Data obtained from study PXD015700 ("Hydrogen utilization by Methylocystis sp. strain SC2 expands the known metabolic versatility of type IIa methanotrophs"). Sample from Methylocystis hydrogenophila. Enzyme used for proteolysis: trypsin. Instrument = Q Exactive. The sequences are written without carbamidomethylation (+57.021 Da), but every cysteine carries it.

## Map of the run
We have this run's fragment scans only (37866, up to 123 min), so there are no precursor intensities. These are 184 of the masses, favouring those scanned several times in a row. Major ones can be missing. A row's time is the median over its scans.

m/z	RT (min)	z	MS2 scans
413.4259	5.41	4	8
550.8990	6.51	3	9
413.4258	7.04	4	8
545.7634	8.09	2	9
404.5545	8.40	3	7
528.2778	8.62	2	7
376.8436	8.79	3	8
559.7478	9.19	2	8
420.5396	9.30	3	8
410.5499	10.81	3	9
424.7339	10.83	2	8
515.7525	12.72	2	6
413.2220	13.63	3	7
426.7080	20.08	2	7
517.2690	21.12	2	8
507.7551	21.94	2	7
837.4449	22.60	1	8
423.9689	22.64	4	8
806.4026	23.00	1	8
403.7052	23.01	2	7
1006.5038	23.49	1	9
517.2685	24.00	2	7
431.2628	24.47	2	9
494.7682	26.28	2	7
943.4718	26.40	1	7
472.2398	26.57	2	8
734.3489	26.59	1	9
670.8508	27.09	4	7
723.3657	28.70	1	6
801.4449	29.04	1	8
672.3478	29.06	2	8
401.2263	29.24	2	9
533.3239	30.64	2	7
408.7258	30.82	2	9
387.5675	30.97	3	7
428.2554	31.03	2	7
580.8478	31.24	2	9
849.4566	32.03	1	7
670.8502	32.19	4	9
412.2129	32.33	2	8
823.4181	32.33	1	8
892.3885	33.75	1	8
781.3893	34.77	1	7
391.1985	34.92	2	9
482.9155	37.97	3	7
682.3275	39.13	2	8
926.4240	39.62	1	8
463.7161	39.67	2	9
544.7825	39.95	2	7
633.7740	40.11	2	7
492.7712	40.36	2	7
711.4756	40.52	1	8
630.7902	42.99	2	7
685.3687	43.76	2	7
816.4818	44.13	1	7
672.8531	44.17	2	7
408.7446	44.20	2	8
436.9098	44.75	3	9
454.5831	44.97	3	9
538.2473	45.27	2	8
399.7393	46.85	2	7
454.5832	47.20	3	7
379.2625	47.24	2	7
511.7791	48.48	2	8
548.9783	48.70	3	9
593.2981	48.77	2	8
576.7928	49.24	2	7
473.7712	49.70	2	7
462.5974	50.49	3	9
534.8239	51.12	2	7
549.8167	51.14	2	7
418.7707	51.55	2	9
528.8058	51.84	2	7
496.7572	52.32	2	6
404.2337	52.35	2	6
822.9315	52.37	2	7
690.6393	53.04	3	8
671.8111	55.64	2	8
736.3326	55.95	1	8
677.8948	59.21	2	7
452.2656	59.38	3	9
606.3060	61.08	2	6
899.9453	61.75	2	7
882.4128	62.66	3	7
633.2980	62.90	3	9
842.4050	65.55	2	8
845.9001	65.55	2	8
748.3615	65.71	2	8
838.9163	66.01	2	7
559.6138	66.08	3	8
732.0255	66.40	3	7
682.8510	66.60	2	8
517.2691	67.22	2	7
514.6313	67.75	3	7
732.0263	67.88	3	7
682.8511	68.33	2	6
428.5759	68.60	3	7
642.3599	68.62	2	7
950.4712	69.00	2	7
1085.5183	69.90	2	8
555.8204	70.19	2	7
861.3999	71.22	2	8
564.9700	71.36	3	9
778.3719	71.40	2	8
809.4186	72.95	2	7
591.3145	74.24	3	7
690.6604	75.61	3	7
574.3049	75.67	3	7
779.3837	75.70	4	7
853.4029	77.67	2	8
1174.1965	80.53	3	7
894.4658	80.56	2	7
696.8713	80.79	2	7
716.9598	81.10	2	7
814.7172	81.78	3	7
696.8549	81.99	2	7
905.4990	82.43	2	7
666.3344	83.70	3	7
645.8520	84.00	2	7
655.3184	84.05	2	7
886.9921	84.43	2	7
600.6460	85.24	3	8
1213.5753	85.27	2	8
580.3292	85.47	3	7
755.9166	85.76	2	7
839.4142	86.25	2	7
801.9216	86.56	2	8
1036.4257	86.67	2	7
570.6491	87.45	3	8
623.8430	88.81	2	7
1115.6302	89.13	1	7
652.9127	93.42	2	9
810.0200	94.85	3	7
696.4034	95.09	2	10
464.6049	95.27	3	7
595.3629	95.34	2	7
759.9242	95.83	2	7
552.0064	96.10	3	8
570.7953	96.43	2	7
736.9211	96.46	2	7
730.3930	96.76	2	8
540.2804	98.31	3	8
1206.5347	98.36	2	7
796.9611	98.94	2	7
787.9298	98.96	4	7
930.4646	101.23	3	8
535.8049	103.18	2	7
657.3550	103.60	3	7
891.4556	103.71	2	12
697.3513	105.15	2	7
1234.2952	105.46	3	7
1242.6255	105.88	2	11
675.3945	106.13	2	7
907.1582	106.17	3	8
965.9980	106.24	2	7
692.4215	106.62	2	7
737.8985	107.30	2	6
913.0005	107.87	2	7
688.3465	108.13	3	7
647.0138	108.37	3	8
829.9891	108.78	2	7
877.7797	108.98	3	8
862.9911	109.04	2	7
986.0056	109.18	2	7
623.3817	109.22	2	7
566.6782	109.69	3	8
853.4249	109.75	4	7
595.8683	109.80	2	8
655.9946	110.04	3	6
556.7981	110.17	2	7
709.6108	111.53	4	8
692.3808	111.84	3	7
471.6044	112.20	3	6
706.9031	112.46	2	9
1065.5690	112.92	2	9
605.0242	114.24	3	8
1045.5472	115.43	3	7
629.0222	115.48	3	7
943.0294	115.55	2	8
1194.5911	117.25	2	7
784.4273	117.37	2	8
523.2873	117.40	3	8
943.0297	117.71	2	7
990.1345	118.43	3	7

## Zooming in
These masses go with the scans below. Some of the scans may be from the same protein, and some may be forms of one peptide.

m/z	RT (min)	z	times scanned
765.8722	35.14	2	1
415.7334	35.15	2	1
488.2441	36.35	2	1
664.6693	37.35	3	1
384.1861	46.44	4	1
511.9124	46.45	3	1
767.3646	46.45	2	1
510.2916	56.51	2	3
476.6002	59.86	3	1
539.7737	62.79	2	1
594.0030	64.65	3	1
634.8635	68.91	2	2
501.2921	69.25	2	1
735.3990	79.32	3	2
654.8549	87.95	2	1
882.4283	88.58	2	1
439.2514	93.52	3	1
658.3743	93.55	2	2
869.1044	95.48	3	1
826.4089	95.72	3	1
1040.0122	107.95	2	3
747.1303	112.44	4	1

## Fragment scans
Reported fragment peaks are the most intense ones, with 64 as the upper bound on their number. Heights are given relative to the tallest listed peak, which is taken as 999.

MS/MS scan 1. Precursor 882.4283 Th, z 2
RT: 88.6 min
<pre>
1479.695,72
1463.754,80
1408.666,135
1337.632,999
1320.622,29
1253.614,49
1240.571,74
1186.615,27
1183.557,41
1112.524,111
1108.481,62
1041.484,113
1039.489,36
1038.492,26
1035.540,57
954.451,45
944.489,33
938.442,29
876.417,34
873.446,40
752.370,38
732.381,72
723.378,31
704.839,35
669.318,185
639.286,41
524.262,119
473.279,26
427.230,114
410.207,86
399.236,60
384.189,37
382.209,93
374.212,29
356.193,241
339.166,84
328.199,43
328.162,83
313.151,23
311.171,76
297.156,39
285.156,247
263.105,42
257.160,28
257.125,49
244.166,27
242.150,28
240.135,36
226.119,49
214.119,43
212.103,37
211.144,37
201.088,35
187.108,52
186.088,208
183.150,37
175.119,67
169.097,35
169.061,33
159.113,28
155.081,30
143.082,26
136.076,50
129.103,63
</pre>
Sequence: FDESVEIAMNLGVDPK
Confidence: possible, 55%
Source protein: Large ribosomal subunit protein uL1 (rplA, A0A3G8M7P3, Methylocystis rosea), if the peptide is right
Labelled peaks:
y1-H2O+ 129.103
y2+ 244.166
b2+ 263.105
y8+ 873.446
y9+ 944.489
y11+ 1186.615

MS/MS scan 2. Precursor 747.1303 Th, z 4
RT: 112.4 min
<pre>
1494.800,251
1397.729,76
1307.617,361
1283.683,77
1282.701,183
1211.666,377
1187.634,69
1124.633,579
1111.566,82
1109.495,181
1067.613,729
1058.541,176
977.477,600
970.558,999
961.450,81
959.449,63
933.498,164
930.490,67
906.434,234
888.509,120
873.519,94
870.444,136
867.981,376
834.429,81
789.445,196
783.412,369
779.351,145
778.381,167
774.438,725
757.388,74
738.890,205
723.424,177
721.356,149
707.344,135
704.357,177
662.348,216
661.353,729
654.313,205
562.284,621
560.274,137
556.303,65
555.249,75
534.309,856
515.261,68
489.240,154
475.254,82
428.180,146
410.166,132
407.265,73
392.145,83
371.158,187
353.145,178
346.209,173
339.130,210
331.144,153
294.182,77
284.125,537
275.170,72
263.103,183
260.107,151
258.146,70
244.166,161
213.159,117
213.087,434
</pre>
Sequence: VVMTEFAQAMQAIAPDASGPPVIVSEAQK
Confidence: confident, 99%
Source protein: a variant or close relative of MMPL family transporter (F7D13_04900, A0ABX6EHJ1, Methylocystis rosea)
Labelled peaks:
internal-PD 213.087
internal-VI 213.159
y2-NH3+ 258.146
internal-MQ 260.107
y2+ 275.170
internal-APD 284.125
internal-PPV 294.182
internal-QAM 331.144
y3+ 346.209
internal-PDAS 371.158
internal-PPVI 407.265
internal-PDASG 428.180
y4+ 475.254
y10++ 534.309
b5+ 560.274
y5+ 562.284
y6+ 661.353
b6+ 707.344
y15-H2O++ 738.890
y7+ 774.438
b7+ 778.381
y16++ 783.412
b8+ 906.434
y19-H2O++ 930.490
y9+ 970.558
b9+ 977.477
y10+ 1067.613
y11+ 1124.633
y12+ 1211.666
y13+ 1282.701
b12+ 1307.617
y14+ 1397.729

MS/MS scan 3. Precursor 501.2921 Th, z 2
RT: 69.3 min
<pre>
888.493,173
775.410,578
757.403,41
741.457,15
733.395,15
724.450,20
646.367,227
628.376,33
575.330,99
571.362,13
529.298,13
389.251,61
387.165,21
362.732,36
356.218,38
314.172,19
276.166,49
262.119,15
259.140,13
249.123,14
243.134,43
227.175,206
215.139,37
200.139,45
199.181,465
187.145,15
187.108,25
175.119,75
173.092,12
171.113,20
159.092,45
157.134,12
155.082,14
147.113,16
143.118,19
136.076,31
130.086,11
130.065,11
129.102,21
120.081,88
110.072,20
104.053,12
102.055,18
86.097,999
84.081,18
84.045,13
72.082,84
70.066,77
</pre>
Sequence: ILEAWITR
Confidence: confident, 99%
Source protein: Ferredoxin (EHO51_01640, A0A3G8M1I8, Methylocystis rosea)
Labelled peaks:
immonium E-H2O 84.045
immonium L/I 86.097
immonium E 102.055
immonium W 159.092
y1+ 175.119
internal-IT-CO 187.145
a2+ 199.181
internal-IT 215.139
b2+ 227.175
internal-LE 243.134
y2-NH3+ 259.140
y2+ 276.166
internal-LEA 314.172
b3+ 356.218
internal-EAW 387.165
y3+ 389.251
y4+ 575.330
y5+ 646.367
y6-H2O+ 757.403
y6+ 775.410
y7+ 888.493

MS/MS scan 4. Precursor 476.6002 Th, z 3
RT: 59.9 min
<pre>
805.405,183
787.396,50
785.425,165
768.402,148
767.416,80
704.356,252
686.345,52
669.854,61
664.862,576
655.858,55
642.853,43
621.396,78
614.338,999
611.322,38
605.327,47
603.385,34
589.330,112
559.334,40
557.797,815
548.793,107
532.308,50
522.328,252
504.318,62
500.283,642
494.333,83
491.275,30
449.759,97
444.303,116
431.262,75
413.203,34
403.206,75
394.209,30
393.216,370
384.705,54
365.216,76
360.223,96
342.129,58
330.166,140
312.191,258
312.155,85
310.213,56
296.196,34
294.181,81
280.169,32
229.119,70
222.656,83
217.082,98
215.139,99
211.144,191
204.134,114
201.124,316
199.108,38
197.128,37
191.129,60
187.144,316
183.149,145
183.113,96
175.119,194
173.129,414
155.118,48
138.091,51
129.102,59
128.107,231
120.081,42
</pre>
Sequence: VTIDTLPEDLRR
Confidence: confident, 99%
Source protein: a variant or close relative of MMPL family transporter (F7D13_04900, A0ABX6EHJ1, Methylocystis rosea)
Labelled peaks:
a2+ 173.129
y1+ 175.119
b2-H2O+ 183.113
internal-LP-CO 183.149
internal-TI-CO 187.144
internal-TI-H2O 197.128
b2+ 201.124
internal-LP 211.144
internal-TI 215.139
internal-DT 217.082
y3++ 222.656
internal-ID 229.119
y4++ 280.169
internal-TLP-H2O 294.181
b3-H2O+ 296.196
internal-TID-H2O 312.155
internal-TLP 312.191
internal-TID 330.166
internal-PED 342.129
y6-NH3++ 384.705
y6++ 393.216
y3+ 444.303
y7++ 449.759
y8-H2O++ 491.275
y8++ 500.283
y9-H2O++ 548.793
y9++ 557.797
y4+ 559.334
y10++ 614.338
y11-H2O++ 655.858
y11++ 664.862
y6-H2O+ 767.416
y6-NH3+ 768.402
y6+ 785.425

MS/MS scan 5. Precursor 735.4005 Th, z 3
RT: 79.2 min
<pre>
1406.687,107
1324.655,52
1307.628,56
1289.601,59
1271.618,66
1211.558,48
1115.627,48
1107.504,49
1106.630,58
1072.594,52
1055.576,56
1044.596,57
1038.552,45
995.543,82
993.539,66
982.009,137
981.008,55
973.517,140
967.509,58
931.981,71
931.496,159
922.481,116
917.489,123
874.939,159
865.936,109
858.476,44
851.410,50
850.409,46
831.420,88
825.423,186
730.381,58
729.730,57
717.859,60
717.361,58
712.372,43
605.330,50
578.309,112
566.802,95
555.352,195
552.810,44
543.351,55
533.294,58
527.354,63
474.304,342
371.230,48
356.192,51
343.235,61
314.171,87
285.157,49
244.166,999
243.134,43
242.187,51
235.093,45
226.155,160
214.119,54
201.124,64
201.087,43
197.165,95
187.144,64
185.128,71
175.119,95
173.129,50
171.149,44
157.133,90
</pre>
Sequence: KIEALPEVDHVDSIDSLVPK
Confidence: confident, 99%
Source protein: MMPL family transporter (F7D13_04900, A0ABX6EHJ1, Methylocystis rosea)
Labelled peaks:
internal-AL-CO 157.133
internal-SI-CO 173.129
internal-AL 185.128
internal-EA 201.087
internal-SI 201.124
y2-H2O+ 226.155
b2+ 242.187
internal-IE 243.134
y2+ 244.166
internal-IEA 314.171
y3+ 343.235
b3+ 371.230
a5+ 527.354
y5+ 543.351
b5+ 555.352
b10++ 566.802
y11++ 605.330
y13++ 712.372
b13++ 717.361
b13++ isotope 717.859
p-NH3+++ 729.730
y15++ 825.423
b15++ 831.420
b16-H2O++ 865.936
b16++ 874.939
y17++ 917.489
b17-H2O++ 922.481
b17++ 931.496
y9+ 973.517
b18++ 981.008
y18++ 982.009
b9+ 995.543
y19++ 1038.552
y10-NH3+ 1055.576
y10+ 1072.594
y12-NH3+ 1307.628
y12+ 1324.655

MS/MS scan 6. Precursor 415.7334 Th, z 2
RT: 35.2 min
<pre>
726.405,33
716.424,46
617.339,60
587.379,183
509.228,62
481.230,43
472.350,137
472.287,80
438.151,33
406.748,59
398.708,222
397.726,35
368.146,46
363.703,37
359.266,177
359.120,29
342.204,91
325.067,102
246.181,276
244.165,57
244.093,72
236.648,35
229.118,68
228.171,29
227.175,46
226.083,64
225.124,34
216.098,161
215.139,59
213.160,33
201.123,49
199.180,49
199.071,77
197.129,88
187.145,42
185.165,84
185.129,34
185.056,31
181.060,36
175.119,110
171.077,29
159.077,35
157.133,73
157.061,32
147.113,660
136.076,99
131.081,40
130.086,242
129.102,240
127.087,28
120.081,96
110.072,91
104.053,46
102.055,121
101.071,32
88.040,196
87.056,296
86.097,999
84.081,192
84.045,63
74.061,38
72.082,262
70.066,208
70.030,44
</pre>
Sequence: NEDILVK
Confidence: confident, 99%
Source protein: Ferredoxin (EHO51_01640, A0A3G8M1I8, Methylocystis rosea)
Labelled peaks:
immonium V 72.082
immonium E-H2O 84.045
immonium K-NH3 84.081
immonium L/I 86.097
a1+ 87.056
immonium D 88.040
immonium E 102.055
y1-H2O+ 129.102
y1-NH3+ 130.086
y1+ 147.113
internal-LV-CO 185.165
internal-IL-CO 199.180
internal-DI-CO 201.123
internal-LV 213.160
a2+ 216.098
b2-H2O+ 226.083
internal-IL 227.175
y2-H2O+ 228.171
internal-DI 229.118
b2+ 244.093
y2+ 246.181
internal-DIL 342.204
b3+ 359.120
y3+ 359.266
y4+ 472.350
y5+ 587.379
y6+ 716.424

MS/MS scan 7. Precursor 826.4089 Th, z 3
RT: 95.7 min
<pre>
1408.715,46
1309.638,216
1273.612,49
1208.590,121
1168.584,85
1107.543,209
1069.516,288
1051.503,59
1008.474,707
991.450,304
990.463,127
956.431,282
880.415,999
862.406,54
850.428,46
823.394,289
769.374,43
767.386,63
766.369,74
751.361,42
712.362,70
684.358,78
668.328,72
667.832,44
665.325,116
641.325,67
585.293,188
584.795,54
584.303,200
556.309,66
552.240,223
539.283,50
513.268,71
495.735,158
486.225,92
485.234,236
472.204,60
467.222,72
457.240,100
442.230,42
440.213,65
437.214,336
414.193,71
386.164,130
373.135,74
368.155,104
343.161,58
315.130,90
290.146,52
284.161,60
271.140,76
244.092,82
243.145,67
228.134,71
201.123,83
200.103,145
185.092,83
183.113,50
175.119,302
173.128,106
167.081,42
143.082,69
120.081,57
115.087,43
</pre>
Sequence: AAGADVVGAEDLVTTVQGGTIDFDR
Confidence: confident, 99%
Source protein: Large ribosomal subunit protein uL1 (rplA, A0A3G8M7P3, Methylocystis rosea)
Labelled peaks:
a2+ 115.087
immonium F 120.081
b2+ 143.082
internal-VT-CO 173.128
y1+ 175.119
internal-VT-H2O 183.113
b3+ 200.103
internal-VT 201.123
internal-VQ 228.134
a4+ 243.145
internal-GAD 244.092
b4+ 271.140
y2+ 290.146
internal-AGAD 315.130
internal-GADV 343.161
b5-H2O+ 368.155
internal-GAED 373.135
b5+ 386.164
y3+ 437.214
a6+ 457.240
b6-H2O+ 467.222
b6+ 485.234
y9-H2O++ 495.735
y4+ 552.240
a7+ 556.309
b7+ 584.303
b8+ 641.325
y5+ 665.325
b9+ 712.362
y6+ 766.369
y7+ 823.394
y8-H2O+ 862.406
y8+ 880.415
b11+ 956.431
y9-H2O+ 990.463
y9-NH3+ 991.450
y9+ 1008.474
b12-H2O+ 1051.503
b12+ 1069.516
y10+ 1107.543
b13+ 1168.584
y11+ 1208.590
y12+ 1309.638
y13+ 1408.715

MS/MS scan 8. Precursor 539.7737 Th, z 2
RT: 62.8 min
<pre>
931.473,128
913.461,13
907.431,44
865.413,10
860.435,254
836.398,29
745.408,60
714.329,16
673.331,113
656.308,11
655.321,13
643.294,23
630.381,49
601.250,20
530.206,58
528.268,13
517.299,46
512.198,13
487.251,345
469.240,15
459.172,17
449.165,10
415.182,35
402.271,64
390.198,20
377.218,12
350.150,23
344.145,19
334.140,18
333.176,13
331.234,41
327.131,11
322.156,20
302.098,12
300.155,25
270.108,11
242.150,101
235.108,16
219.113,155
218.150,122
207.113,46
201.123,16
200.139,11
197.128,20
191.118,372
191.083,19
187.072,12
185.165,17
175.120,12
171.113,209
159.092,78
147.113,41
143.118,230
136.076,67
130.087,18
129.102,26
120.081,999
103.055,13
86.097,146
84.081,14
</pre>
Sequence: FADDLDALAK
Confidence: likely, 75%
Also possible: FADDLDAIAK (unlikely, 20%)
The sequence fits with Ile and with Leu.
Source protein: MMPL family transporter (F7D13_04900, A0ABX6EHJ1, Methylocystis rosea)
Labelled peaks for the first candidate:
immonium K-NH3 84.081
immonium L/I 86.097
immonium F 120.081
y1-H2O+ 129.102
y1-NH3+ 130.087
y1+ 147.113
internal-AD 187.072
a2+ 191.118
y2-H2O+ 200.139
y2-NH3+ 201.123
y2+ 218.150
b2+ 219.113
internal-LDA 300.155
internal-ADD 302.098
y3+ 331.234
b3+ 334.140
internal-DDL 344.145
y4+ 402.271
internal-ADDL 415.182
b4+ 449.165
internal-DDLD 459.172
y5+ 517.299
y6+ 630.381
y7+ 745.408
y8+ 860.435
y9-H2O+ 913.461
y9+ 931.473

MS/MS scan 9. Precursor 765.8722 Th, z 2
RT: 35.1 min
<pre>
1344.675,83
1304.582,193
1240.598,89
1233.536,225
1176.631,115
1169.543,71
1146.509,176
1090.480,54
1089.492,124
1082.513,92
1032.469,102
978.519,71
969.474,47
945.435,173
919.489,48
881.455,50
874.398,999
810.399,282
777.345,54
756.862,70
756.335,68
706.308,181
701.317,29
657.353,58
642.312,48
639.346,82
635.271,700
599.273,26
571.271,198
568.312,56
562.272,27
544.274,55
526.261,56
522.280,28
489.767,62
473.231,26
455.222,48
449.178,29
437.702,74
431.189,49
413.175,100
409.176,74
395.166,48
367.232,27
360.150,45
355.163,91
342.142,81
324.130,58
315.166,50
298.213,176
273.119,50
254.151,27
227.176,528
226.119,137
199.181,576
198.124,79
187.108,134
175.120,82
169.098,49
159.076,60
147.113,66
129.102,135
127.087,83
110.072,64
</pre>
Sequence: LLASGGSAPAAPEM[Oxidation]DK
Confidence: probable, 90%
Source protein: MMPL family transporter (F7D13_04900, A0ABX6EHJ1, Methylocystis rosea)
Labelled peaks:
y1-H2O+ 129.102
y1+ 147.113
internal-AS 159.076
internal-AP 169.098
a2+ 199.181
b2+ 227.176
internal-ASGG 273.119
b3+ 298.213
b4-H2O+ 367.232
y3+ 409.176
y8++ 437.702
b7-H2O+ 568.312
y5-CH4SO+ 571.271
y5+ 635.271
b8-H2O+ 639.346
y6-CH4SO+ 642.312
b8+ 657.353
y6+ 706.308
y7+ 777.345
y8-CH4SO+ 810.399
y8+ 874.398
y9+ 945.435
y10+ 1032.469
y12-CH4SO+ 1082.513
y11+ 1089.492
y12+ 1146.509
y13-CH4SO+ 1169.543
y13+ 1233.536
y14+ 1304.582

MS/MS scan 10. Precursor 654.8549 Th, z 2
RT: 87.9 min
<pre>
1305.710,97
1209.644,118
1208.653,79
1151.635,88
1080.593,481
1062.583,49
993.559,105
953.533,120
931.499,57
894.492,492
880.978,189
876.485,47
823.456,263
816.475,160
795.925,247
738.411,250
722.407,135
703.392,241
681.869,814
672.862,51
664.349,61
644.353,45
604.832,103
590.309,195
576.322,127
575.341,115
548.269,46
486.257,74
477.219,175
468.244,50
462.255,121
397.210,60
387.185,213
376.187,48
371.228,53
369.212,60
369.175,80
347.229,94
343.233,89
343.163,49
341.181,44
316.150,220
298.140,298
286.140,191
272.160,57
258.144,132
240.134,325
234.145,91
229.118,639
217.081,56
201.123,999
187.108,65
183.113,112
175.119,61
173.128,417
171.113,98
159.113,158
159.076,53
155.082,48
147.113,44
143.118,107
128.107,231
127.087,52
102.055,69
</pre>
Sequence: VESVATFLDLSK
Confidence: confident, 99%
Source protein: MMPL family transporter (F7D13_04900, A0ABX6EHJ1, Methylocystis rosea)
Labelled peaks:
immonium E 102.055
internal-VA-CO 143.118
y1+ 147.113
internal-SV-CO 159.113
internal-VA 171.113
internal-SV 187.108
a2+ 201.123
internal-ES 217.081
b2+ 229.118
y2+ 234.145
internal-VAT 272.160
b3-H2O+ 298.140
b3+ 316.150
y3+ 347.229
internal-FLD 376.187
internal-ESVA 387.185
b4-H2O+ 397.210
y4+ 462.255
b5-H2O+ 468.244
b5+ 486.257
y5+ 575.341
y6+ 722.407
y7+ 823.456
y8-H2O+ 876.485
y8+ 894.492
y9+ 993.559
y10-H2O+ 1062.583
y10+ 1080.593
y11+ 1209.644
Likely interfering peptide: VTGLDIGPGPTHIILGNMR, charge 3, m/z 654.36; its peaks: y1+ 175.119, b3+ 258.144, b4+ 371.228, y5+ 590.309, y6+ 703.392, y7+ 816.475, y8+ 953.533, y10+ 1151.635, y11+ 1208.653, y12+ 1305.710

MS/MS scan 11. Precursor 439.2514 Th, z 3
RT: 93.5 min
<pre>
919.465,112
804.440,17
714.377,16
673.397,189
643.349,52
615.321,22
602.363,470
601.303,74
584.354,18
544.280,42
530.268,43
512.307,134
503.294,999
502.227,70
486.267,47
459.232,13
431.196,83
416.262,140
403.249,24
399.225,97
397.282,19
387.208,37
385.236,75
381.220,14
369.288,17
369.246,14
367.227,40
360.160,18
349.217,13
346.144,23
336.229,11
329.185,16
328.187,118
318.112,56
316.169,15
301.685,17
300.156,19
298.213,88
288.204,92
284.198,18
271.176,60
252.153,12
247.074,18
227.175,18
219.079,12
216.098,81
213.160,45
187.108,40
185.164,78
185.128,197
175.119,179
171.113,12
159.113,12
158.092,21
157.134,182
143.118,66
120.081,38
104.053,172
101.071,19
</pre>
Sequence: LALVDMAVSQLR
Confidence: confident, 99%
Source protein: MMPL family transporter (F7D13_04900, A0ABX6EHJ1, Methylocystis rosea)
Labelled peaks:
immonium Q 101.071
immonium M 104.053
internal-AV-CO 143.118
a2+ 157.134
y1-NH3+ 158.092
internal-VS-CO 159.113
internal-AV 171.113
y1+ 175.119
b2+ 185.128
internal-LV-CO 185.164
internal-VS 187.108
internal-LV 213.160
internal-SQ 216.098
internal-DM-CO 219.079
internal-DM 247.074
y4++ 252.153
y2-NH3+ 271.176
internal-ALV 284.198
y2+ 288.204
b3+ 298.213
y5++ 301.685
internal-DMA 318.112
internal-LVD 328.187
internal-SQL 329.185
internal-VDM 346.144
a4+ 369.288
b4+ 397.282
internal-ALVD 399.225
y3+ 416.262
y4-NH3+ 486.267
y4+ 503.294
b5+ 512.307
y5-H2O+ 584.354
y5+ 602.363
b6+ 643.349
y6+ 673.397
y7+ 804.440
y8+ 919.465

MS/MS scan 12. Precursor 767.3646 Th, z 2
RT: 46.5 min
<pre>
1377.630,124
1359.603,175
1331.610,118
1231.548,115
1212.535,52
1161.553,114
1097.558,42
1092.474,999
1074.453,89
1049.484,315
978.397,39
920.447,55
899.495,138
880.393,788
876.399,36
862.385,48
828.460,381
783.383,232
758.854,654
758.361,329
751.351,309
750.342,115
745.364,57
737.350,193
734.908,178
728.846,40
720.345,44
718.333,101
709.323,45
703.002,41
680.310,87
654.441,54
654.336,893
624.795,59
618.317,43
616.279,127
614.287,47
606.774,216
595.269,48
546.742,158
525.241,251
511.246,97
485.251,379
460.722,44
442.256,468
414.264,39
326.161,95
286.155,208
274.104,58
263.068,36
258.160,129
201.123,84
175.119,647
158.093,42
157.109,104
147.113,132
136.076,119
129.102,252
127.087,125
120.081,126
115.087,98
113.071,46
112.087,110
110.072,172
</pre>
Sequence: VWRPDEHEYFR
Confidence: confident, 99%
Source protein: MMPL family transporter (F7D13_04900, A0ABX6EHJ1, Methylocystis rosea)
Labelled peaks:
immonium H 110.072
immonium R-NH3 112.087
immonium F 120.081
immonium Y 136.076
y1-H2O+ 157.109
y1-NH3+ 158.093
y1+ 175.119
a2+ 258.160
b2+ 286.155
a3+ 414.264
b3+ 442.256
b7++ 460.722
y3+ 485.251
b8++ 525.241
y8++ 546.742
b9++ 606.774
y4+ 614.287
y9-NH3++ 616.279
y9++ 624.795
b5+ 654.336
b10++ 680.310
y10-NH3++ 709.323
y5+ 751.351
p-H2O++ 758.361
p-NH3++ 758.854
b6+ 783.383
y6-H2O+ 862.385
y6+ 880.393
b7+ 920.447
y7-NH3+ 978.397
b8+ 1049.484
y8-H2O+ 1074.453
y8+ 1092.474
b9+ 1212.535
y9-NH3+ 1231.548
a10+ 1331.610
b10+ 1359.603

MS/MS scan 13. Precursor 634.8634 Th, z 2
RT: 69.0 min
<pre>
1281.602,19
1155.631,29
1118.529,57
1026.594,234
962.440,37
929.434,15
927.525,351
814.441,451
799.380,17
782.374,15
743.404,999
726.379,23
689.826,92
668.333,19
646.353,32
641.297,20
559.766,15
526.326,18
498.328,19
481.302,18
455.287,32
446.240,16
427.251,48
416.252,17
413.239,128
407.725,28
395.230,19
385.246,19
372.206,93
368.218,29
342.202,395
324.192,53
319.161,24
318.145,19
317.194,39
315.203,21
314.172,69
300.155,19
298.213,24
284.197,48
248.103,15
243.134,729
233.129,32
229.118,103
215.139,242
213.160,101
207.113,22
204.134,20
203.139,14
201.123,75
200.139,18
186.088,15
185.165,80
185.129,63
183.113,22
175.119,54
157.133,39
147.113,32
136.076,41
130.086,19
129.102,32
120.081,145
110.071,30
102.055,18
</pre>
Sequence: no confident match

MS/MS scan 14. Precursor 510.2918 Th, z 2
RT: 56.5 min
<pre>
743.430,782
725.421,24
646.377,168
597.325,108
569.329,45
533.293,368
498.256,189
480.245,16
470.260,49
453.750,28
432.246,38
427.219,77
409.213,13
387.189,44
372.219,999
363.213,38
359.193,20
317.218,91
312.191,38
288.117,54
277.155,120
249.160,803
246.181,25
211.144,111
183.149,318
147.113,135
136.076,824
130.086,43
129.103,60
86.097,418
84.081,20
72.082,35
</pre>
Sequence: not identified

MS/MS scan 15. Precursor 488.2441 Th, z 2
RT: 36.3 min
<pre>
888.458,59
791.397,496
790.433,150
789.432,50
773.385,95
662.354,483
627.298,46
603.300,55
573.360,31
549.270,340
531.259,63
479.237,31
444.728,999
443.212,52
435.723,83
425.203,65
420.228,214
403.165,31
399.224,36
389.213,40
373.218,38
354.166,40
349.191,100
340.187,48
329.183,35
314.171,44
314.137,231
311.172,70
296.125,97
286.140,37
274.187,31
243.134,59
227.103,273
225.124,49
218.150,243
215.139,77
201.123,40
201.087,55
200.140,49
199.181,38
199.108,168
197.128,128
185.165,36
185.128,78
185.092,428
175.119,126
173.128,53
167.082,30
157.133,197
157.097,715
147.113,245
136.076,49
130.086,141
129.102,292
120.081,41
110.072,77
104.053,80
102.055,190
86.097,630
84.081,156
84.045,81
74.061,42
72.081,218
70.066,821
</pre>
Sequence: SPEIEAMAK
Confidence: confident, 99%
Source protein: Ferredoxin (EHO51_01640, A0A3G8M1I8, Methylocystis rosea)
Labelled peaks:
immonium P 70.066
immonium E-H2O 84.045
immonium K-NH3 84.081
immonium L/I 86.097
immonium E 102.055
immonium M 104.053
y1-H2O+ 129.102
y1-NH3+ 130.086
y1+ 147.113
a2+ 157.097
b2-H2O+ 167.082
b2+ 185.092
internal-PE-CO 199.108
y2-H2O+ 200.140
internal-EA 201.087
y2-NH3+ 201.123
internal-EI-CO 215.139
y2+ 218.150
internal-EI-H2O 225.124
internal-PE 227.103
internal-EI 243.134
a3+ 286.140
b3-H2O+ 296.125
b3+ 314.137
internal-IEA 314.171
internal-PEI 340.187
y3+ 349.191
internal-EAMA 403.165
y4+ 420.228
y8-H2O++ 435.723
internal-EIEA 443.212
y8++ 444.728
p-H2O++ 479.237
y5-H2O+ 531.259
y5+ 549.270
b6+ 627.298
y6+ 662.354
y7-H2O+ 773.385
y7+ 791.397
y8+ 888.458

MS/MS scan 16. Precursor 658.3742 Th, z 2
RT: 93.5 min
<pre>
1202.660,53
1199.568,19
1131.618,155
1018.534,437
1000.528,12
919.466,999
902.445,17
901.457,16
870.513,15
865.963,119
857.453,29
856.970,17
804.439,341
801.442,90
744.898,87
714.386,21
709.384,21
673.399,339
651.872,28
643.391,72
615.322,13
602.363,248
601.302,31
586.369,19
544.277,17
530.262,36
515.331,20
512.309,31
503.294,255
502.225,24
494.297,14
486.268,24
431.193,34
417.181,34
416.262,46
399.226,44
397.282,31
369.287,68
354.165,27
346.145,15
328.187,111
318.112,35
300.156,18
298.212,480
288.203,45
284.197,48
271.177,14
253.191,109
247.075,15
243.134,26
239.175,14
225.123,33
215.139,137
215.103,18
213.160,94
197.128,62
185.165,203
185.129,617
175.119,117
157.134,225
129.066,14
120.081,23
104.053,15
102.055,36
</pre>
Same neutral mass as scan 11, in a different charge state and at about the same time. Recurring here: that scan's y1+, y2+, y3+, y4+, y5+, y6+, y7+ and y8+.
Sequence: LALVDMAVSQLR
Confidence: confident, 99%
Source protein: MMPL family transporter (F7D13_04900, A0ABX6EHJ1, Methylocystis rosea)
Labelled peaks:
immonium M 104.053
a2+ 157.134
y1+ 175.119
b2+ 185.129
internal-LV-CO 185.165
internal-LV 213.160
internal-VD 215.103
internal-DM 247.075
y2-NH3+ 271.177
internal-ALV 284.197
y2+ 288.203
b3+ 298.212
internal-DMA 318.112
internal-LVD 328.187
internal-VDM 346.145
a4+ 369.287
b4+ 397.282
internal-ALVD 399.226
y3+ 416.262
internal-VDMA 417.181
y4-NH3+ 486.268
b5-H2O+ 494.297
y4+ 503.294
b5+ 512.309
y5+ 602.363
y6+ 673.399
b7+ 714.386
y7+ 804.439
y8-H2O+ 901.457
y8-NH3+ 902.445
y8+ 919.466
y9-H2O+ 1000.528
y9+ 1018.534
y10+ 1131.618
y11+ 1202.660

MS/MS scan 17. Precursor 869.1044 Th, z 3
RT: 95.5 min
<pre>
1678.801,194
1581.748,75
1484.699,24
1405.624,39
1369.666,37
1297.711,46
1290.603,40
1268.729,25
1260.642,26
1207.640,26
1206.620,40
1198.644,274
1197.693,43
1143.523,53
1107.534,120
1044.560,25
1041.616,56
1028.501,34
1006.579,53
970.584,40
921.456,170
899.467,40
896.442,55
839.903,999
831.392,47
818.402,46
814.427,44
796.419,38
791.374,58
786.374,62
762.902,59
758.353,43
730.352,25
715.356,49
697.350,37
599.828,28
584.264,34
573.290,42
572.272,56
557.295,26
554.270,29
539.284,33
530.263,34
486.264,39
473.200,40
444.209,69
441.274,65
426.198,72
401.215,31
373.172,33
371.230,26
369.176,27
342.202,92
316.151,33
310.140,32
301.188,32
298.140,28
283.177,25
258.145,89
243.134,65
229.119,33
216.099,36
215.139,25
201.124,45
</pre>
Sequence: AGSIDLSAVIPPDYVWPNHATPER
Confidence: confident, 99%
Source protein: Ferredoxin (EHO51_01640, A0A3G8M1I8, Methylocystis rosea)
Labelled peaks:
internal-SI 201.124
b3+ 216.099
internal-ID 229.119
internal-GSI 258.145
internal-SID-H2O 298.140
internal-PPD 310.140
internal-SID 316.151
internal-IDL 342.202
internal-LSAV 371.230
internal-GSID 373.172
y3+ 401.215
b5-H2O+ 426.198
b5+ 444.209
b6-H2O+ 539.284
y9++ 554.270
b6+ 557.295
internal-PPDYV 572.272
b8-H2O+ 697.350
b8+ 715.356
internal-PPDYVW 758.353
y13++ 791.374
b9-H2O+ 796.419
b9+ 814.427
y14-NH3++ 831.392
y14++ 839.903
y15++ 896.442
y8+ 921.456
y9+ 1107.534
y11+ 1369.666
y12+ 1484.699
y13+ 1581.748
y14+ 1678.801

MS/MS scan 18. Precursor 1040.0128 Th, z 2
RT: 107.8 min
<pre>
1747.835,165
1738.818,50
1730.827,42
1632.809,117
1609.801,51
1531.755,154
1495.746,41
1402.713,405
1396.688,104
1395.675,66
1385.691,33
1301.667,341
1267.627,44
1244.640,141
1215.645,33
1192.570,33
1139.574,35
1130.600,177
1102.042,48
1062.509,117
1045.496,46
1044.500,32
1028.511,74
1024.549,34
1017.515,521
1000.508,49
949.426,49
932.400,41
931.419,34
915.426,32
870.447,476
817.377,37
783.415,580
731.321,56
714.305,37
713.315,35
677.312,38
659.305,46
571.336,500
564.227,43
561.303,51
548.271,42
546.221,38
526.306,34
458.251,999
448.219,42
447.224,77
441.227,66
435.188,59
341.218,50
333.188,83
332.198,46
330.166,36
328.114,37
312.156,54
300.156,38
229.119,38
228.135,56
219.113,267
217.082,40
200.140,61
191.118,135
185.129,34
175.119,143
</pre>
Sequence: no confident match

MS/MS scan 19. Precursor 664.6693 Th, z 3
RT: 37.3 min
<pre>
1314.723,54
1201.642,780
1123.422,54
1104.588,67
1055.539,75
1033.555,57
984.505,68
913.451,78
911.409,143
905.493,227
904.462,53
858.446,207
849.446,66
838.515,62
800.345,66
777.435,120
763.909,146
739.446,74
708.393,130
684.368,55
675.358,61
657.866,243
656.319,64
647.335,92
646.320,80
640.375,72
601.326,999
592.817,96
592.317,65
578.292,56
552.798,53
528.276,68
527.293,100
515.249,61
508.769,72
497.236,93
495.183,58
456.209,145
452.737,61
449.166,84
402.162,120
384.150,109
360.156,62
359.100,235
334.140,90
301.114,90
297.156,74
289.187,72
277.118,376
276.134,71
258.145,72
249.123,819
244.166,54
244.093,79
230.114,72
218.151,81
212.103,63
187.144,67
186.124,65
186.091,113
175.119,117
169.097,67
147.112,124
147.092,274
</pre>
Sequence: FEGDQTLPAQGAHITHAAK
Confidence: confident, 99%
Source protein: Ferredoxin (EHO51_01640, A0A3G8M1I8, Methylocystis rosea)
Labelled peaks:
y1+ 147.112
internal-PA 169.097
internal-QT-H2O 212.103
y2+ 218.151
internal-QT 230.114
internal-DQ 244.093
a2+ 249.123
b2+ 277.118
y3+ 289.187
internal-PAQ 297.156
internal-GDQ 301.114
b3+ 334.140
internal-GDQT 402.162
b4+ 449.166
y10-NH3++ 508.769
y5+ 527.293
y11++ 552.798
y12-H2O++ 592.317
y12-NH3++ 592.817
y12++ 601.326
y6+ 640.375
y13++ 657.866
y14++ 708.393
y15-NH3++ 763.909
y7+ 777.435
y17-H2O++ 849.446
y17++ 858.446
y9+ 905.493
y10+ 1033.555
y11+ 1104.588
y12+ 1201.642
y13+ 1314.723

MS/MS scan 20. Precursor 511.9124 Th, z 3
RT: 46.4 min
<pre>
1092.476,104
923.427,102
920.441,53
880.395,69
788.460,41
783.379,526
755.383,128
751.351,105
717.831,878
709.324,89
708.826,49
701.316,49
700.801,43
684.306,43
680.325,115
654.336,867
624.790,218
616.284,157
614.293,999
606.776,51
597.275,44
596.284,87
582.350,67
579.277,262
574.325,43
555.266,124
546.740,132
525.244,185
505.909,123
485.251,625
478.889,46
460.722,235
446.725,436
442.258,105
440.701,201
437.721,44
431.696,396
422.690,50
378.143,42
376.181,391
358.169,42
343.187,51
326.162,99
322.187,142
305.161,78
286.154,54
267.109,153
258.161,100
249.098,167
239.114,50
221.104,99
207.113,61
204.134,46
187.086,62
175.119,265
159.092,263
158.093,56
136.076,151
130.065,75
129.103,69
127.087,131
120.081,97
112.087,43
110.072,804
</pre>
Same neutral mass as scan 12, in a different charge state and at about the same time. Recurring here: scan 12's y1+, y3+, y4+, y5+, y6+, y8+, y8++ and y9++.
Sequence: VWRPDEHEYFR
Confidence: confident, 99%
Source protein: MMPL family transporter (F7D13_04900, A0ABX6EHJ1, Methylocystis rosea)
Labelled peaks:
immonium H 110.072
immonium R-NH3 112.087
immonium F 120.081
immonium Y 136.076
y1-NH3+ 158.093
immonium W 159.092
y1+ 175.119
internal-EH-CO 239.114
internal-EH-H2O 249.098
a2+ 258.161
internal-EH 267.109
b2+ 286.154
y2-NH3+ 305.161
y2+ 322.187
internal-WR 343.187
y5++ 376.181
y6-H2O++ 431.696
y6++ 440.701
b3+ 442.258
b7++ 460.722
y10+++ 478.889
y3+ 485.251
p-H2O+++ 505.909
b8++ 525.244
y8++ 546.740
internal-WRPD 555.266
y4-H2O+ 596.284
b9++ 606.776
y4+ 614.293
y9-NH3++ 616.284
y9++ 624.790
b5+ 654.336
y10-H2O++ 708.826
y10-NH3++ 709.324
y10++ 717.831
y5+ 751.351
a6+ 755.383
b6+ 783.379
y6+ 880.395
b7+ 920.441
y8+ 1092.476

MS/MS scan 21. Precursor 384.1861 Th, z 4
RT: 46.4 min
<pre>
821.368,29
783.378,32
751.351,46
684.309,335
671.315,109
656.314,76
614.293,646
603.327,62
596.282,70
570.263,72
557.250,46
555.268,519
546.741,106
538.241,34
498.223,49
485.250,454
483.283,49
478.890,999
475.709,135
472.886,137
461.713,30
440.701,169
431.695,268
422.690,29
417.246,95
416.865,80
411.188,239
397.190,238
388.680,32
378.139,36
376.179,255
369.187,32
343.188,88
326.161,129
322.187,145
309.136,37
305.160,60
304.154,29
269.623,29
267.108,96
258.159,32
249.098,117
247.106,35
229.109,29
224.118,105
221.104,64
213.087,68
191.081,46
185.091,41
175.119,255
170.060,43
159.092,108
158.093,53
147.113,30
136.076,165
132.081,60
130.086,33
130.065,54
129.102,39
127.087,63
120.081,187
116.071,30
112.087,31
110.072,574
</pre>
The same neutral mass as scan 20, in a different charge state and at about the same time. Recurring here: scan 20's y2+, y3+, y4+, y5+, y5++, y6++, y8++ and y10+++.
Sequence: VWRPDEHEYFR
Confidence: confident, 99%
Source protein: MMPL family transporter (F7D13_04900, A0ABX6EHJ1, Methylocystis rosea)
Labelled peaks:
immonium H 110.072
immonium R-NH3 112.087
immonium F 120.081
immonium Y 136.076
y1-NH3+ 158.093
immonium W 159.092
y1+ 175.119
internal-PD-CO 185.091
internal-PD 213.087
internal-EH-H2O 249.098
a2+ 258.159
internal-EH 267.108
y2-NH3+ 305.160
y2+ 322.187
internal-WR 343.188
internal-RPD 369.187
y5++ 376.179
y9+++ 416.865
y6-H2O++ 431.695
y6++ 440.701
y10+++ 478.890
y3+ 485.250
y8++ 546.741
internal-WRPD 555.268
y4-H2O+ 596.282
y4+ 614.293
y5+ 751.351
b6+ 783.378

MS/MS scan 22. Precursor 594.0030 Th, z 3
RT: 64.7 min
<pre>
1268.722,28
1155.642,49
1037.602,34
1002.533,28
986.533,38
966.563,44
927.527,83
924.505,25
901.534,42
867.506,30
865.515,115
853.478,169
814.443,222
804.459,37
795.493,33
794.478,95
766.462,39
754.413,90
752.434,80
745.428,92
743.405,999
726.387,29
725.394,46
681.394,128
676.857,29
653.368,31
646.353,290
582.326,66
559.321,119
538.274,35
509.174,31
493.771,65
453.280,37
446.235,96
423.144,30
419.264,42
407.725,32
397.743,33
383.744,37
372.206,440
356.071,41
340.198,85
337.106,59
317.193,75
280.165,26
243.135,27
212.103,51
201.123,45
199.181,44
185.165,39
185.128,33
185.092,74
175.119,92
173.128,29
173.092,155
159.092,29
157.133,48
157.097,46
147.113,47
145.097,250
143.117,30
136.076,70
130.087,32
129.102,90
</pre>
Sequence: no confident match

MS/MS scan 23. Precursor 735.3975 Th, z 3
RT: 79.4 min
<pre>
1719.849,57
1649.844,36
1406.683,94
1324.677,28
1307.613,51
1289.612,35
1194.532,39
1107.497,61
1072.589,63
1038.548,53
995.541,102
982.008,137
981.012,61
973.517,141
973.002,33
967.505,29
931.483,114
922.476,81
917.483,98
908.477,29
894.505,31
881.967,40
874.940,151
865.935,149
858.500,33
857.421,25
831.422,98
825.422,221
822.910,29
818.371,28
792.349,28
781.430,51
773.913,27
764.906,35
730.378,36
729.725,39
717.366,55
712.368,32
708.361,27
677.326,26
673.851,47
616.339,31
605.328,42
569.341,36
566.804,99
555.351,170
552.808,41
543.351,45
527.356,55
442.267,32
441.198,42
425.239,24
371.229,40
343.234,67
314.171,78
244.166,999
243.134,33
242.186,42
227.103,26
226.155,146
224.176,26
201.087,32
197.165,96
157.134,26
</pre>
The same precursor as scan 5 and at about the same time. Recurring here: that scan's y10+, y11++, y12+, y13++, y15++, y17++, y18++ and y19++.
Sequence: KIEALPEVDHVDSIDSLVPK
Confidence: confident, 99%
Source protein: MMPL family transporter (F7D13_04900, A0ABX6EHJ1, Methylocystis rosea)
Labelled peaks:
internal-EA 201.087
b2-H2O+ 224.176
y2-H2O+ 226.155
internal-PE 227.103
b2+ 242.186
internal-IE 243.134
y2+ 244.166
internal-IEA 314.171
y3+ 343.234
b3+ 371.229
b4-NH3+ 425.239
internal-PEVD 441.198
b4+ 442.267
a5+ 527.356
y5+ 543.351
b5+ 555.351
b10++ 566.804
y11++ 605.328
b11++ 616.339
b12++ 673.851
internal-PEVDHV 677.326
b13-H2O++ 708.361
y13++ 712.368
b13++ 717.366
p-NH3+++ 729.725
b14-H2O++ 764.906
b14++ 773.913
b15-NH3++ 822.910
y15++ 825.422
b15++ 831.422
y8+ 858.500
b16-H2O++ 865.935
b16++ 874.940
y16++ 881.967
y17-H2O++ 908.477
y17++ 917.483
b17-H2O++ 922.476
b17++ 931.483
y18-H2O++ 973.002
y9+ 973.517
b18++ 981.012
y18++ 982.008
b9+ 995.541
y19++ 1038.548
y10+ 1072.589
y12+ 1324.677
y15+ 1649.844

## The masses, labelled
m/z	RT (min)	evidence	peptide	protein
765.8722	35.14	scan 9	LLASGGSAPAAPEM[Oxidation]DK	MMPL family transporter (A0ABX6EHJ1)
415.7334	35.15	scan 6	NEDILVK	Ferredoxin (A0A3G8M1I8)
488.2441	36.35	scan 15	SPEIEAMAK	Ferredoxin (A0A3G8M1I8)
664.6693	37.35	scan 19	FEGDQTLPAQGAHITHAAK	Ferredoxin (A0A3G8M1I8)
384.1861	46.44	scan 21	VWRPDEHEYFR	MMPL family transporter (A0ABX6EHJ1)
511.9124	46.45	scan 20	VWRPDEHEYFR	MMPL family transporter (A0ABX6EHJ1)
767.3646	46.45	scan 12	VWRPDEHEYFR	MMPL family transporter (A0ABX6EHJ1)
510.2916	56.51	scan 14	no label	-
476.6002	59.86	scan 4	VTIDTLPEDLRR	a variant or close relative of MMPL family transporter (A0ABX6EHJ1)
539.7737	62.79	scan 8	FADDLDALAK (I or L uncertain)	MMPL family transporter (A0ABX6EHJ1)
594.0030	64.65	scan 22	no label	-
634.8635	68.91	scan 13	no label	-
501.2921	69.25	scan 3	ILEAWITR	Ferredoxin (A0A3G8M1I8)
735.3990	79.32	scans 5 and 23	KIEALPEVDHVDSIDSLVPK	MMPL family transporter (A0ABX6EHJ1)
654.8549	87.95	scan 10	VESVATFLDLSK	MMPL family transporter (A0ABX6EHJ1)
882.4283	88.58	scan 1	FDESVEIAMNLGVDPK (uncertain)	rplA, if the peptide is right
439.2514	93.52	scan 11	LALVDMAVSQLR	MMPL family transporter (A0ABX6EHJ1)
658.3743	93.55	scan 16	LALVDMAVSQLR	MMPL family transporter (A0ABX6EHJ1)
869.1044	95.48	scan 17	AGSIDLSAVIPPDYVWPNHATPER	Ferredoxin (A0A3G8M1I8)
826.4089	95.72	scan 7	AAGADVVGAEDLVTTVQGGTIDFDR	rplA
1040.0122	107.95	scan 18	no label	-
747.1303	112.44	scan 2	VVMTEFAQAMQAIAPDASGPPVIVSEAQK	a variant or close relative of MMPL family transporter (A0ABX6EHJ1)

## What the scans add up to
- Scans 2, 4, 5, 8, 9, 10, 11, 12, 16, 20, 21 and 23: 8 peptides of MMPL family transporter (F7D13_04900, A0ABX6EHJ1, Methylocystis rosea) or of its close relatives.
- Scans 3, 6, 15, 17 and 19: 5 peptides of Ferredoxin (EHO51_01640, A0A3G8M1I8, Methylocystis rosea). These scans cover residues 108-133, 199-222, 261-269 and 281-288 of its 301 residues.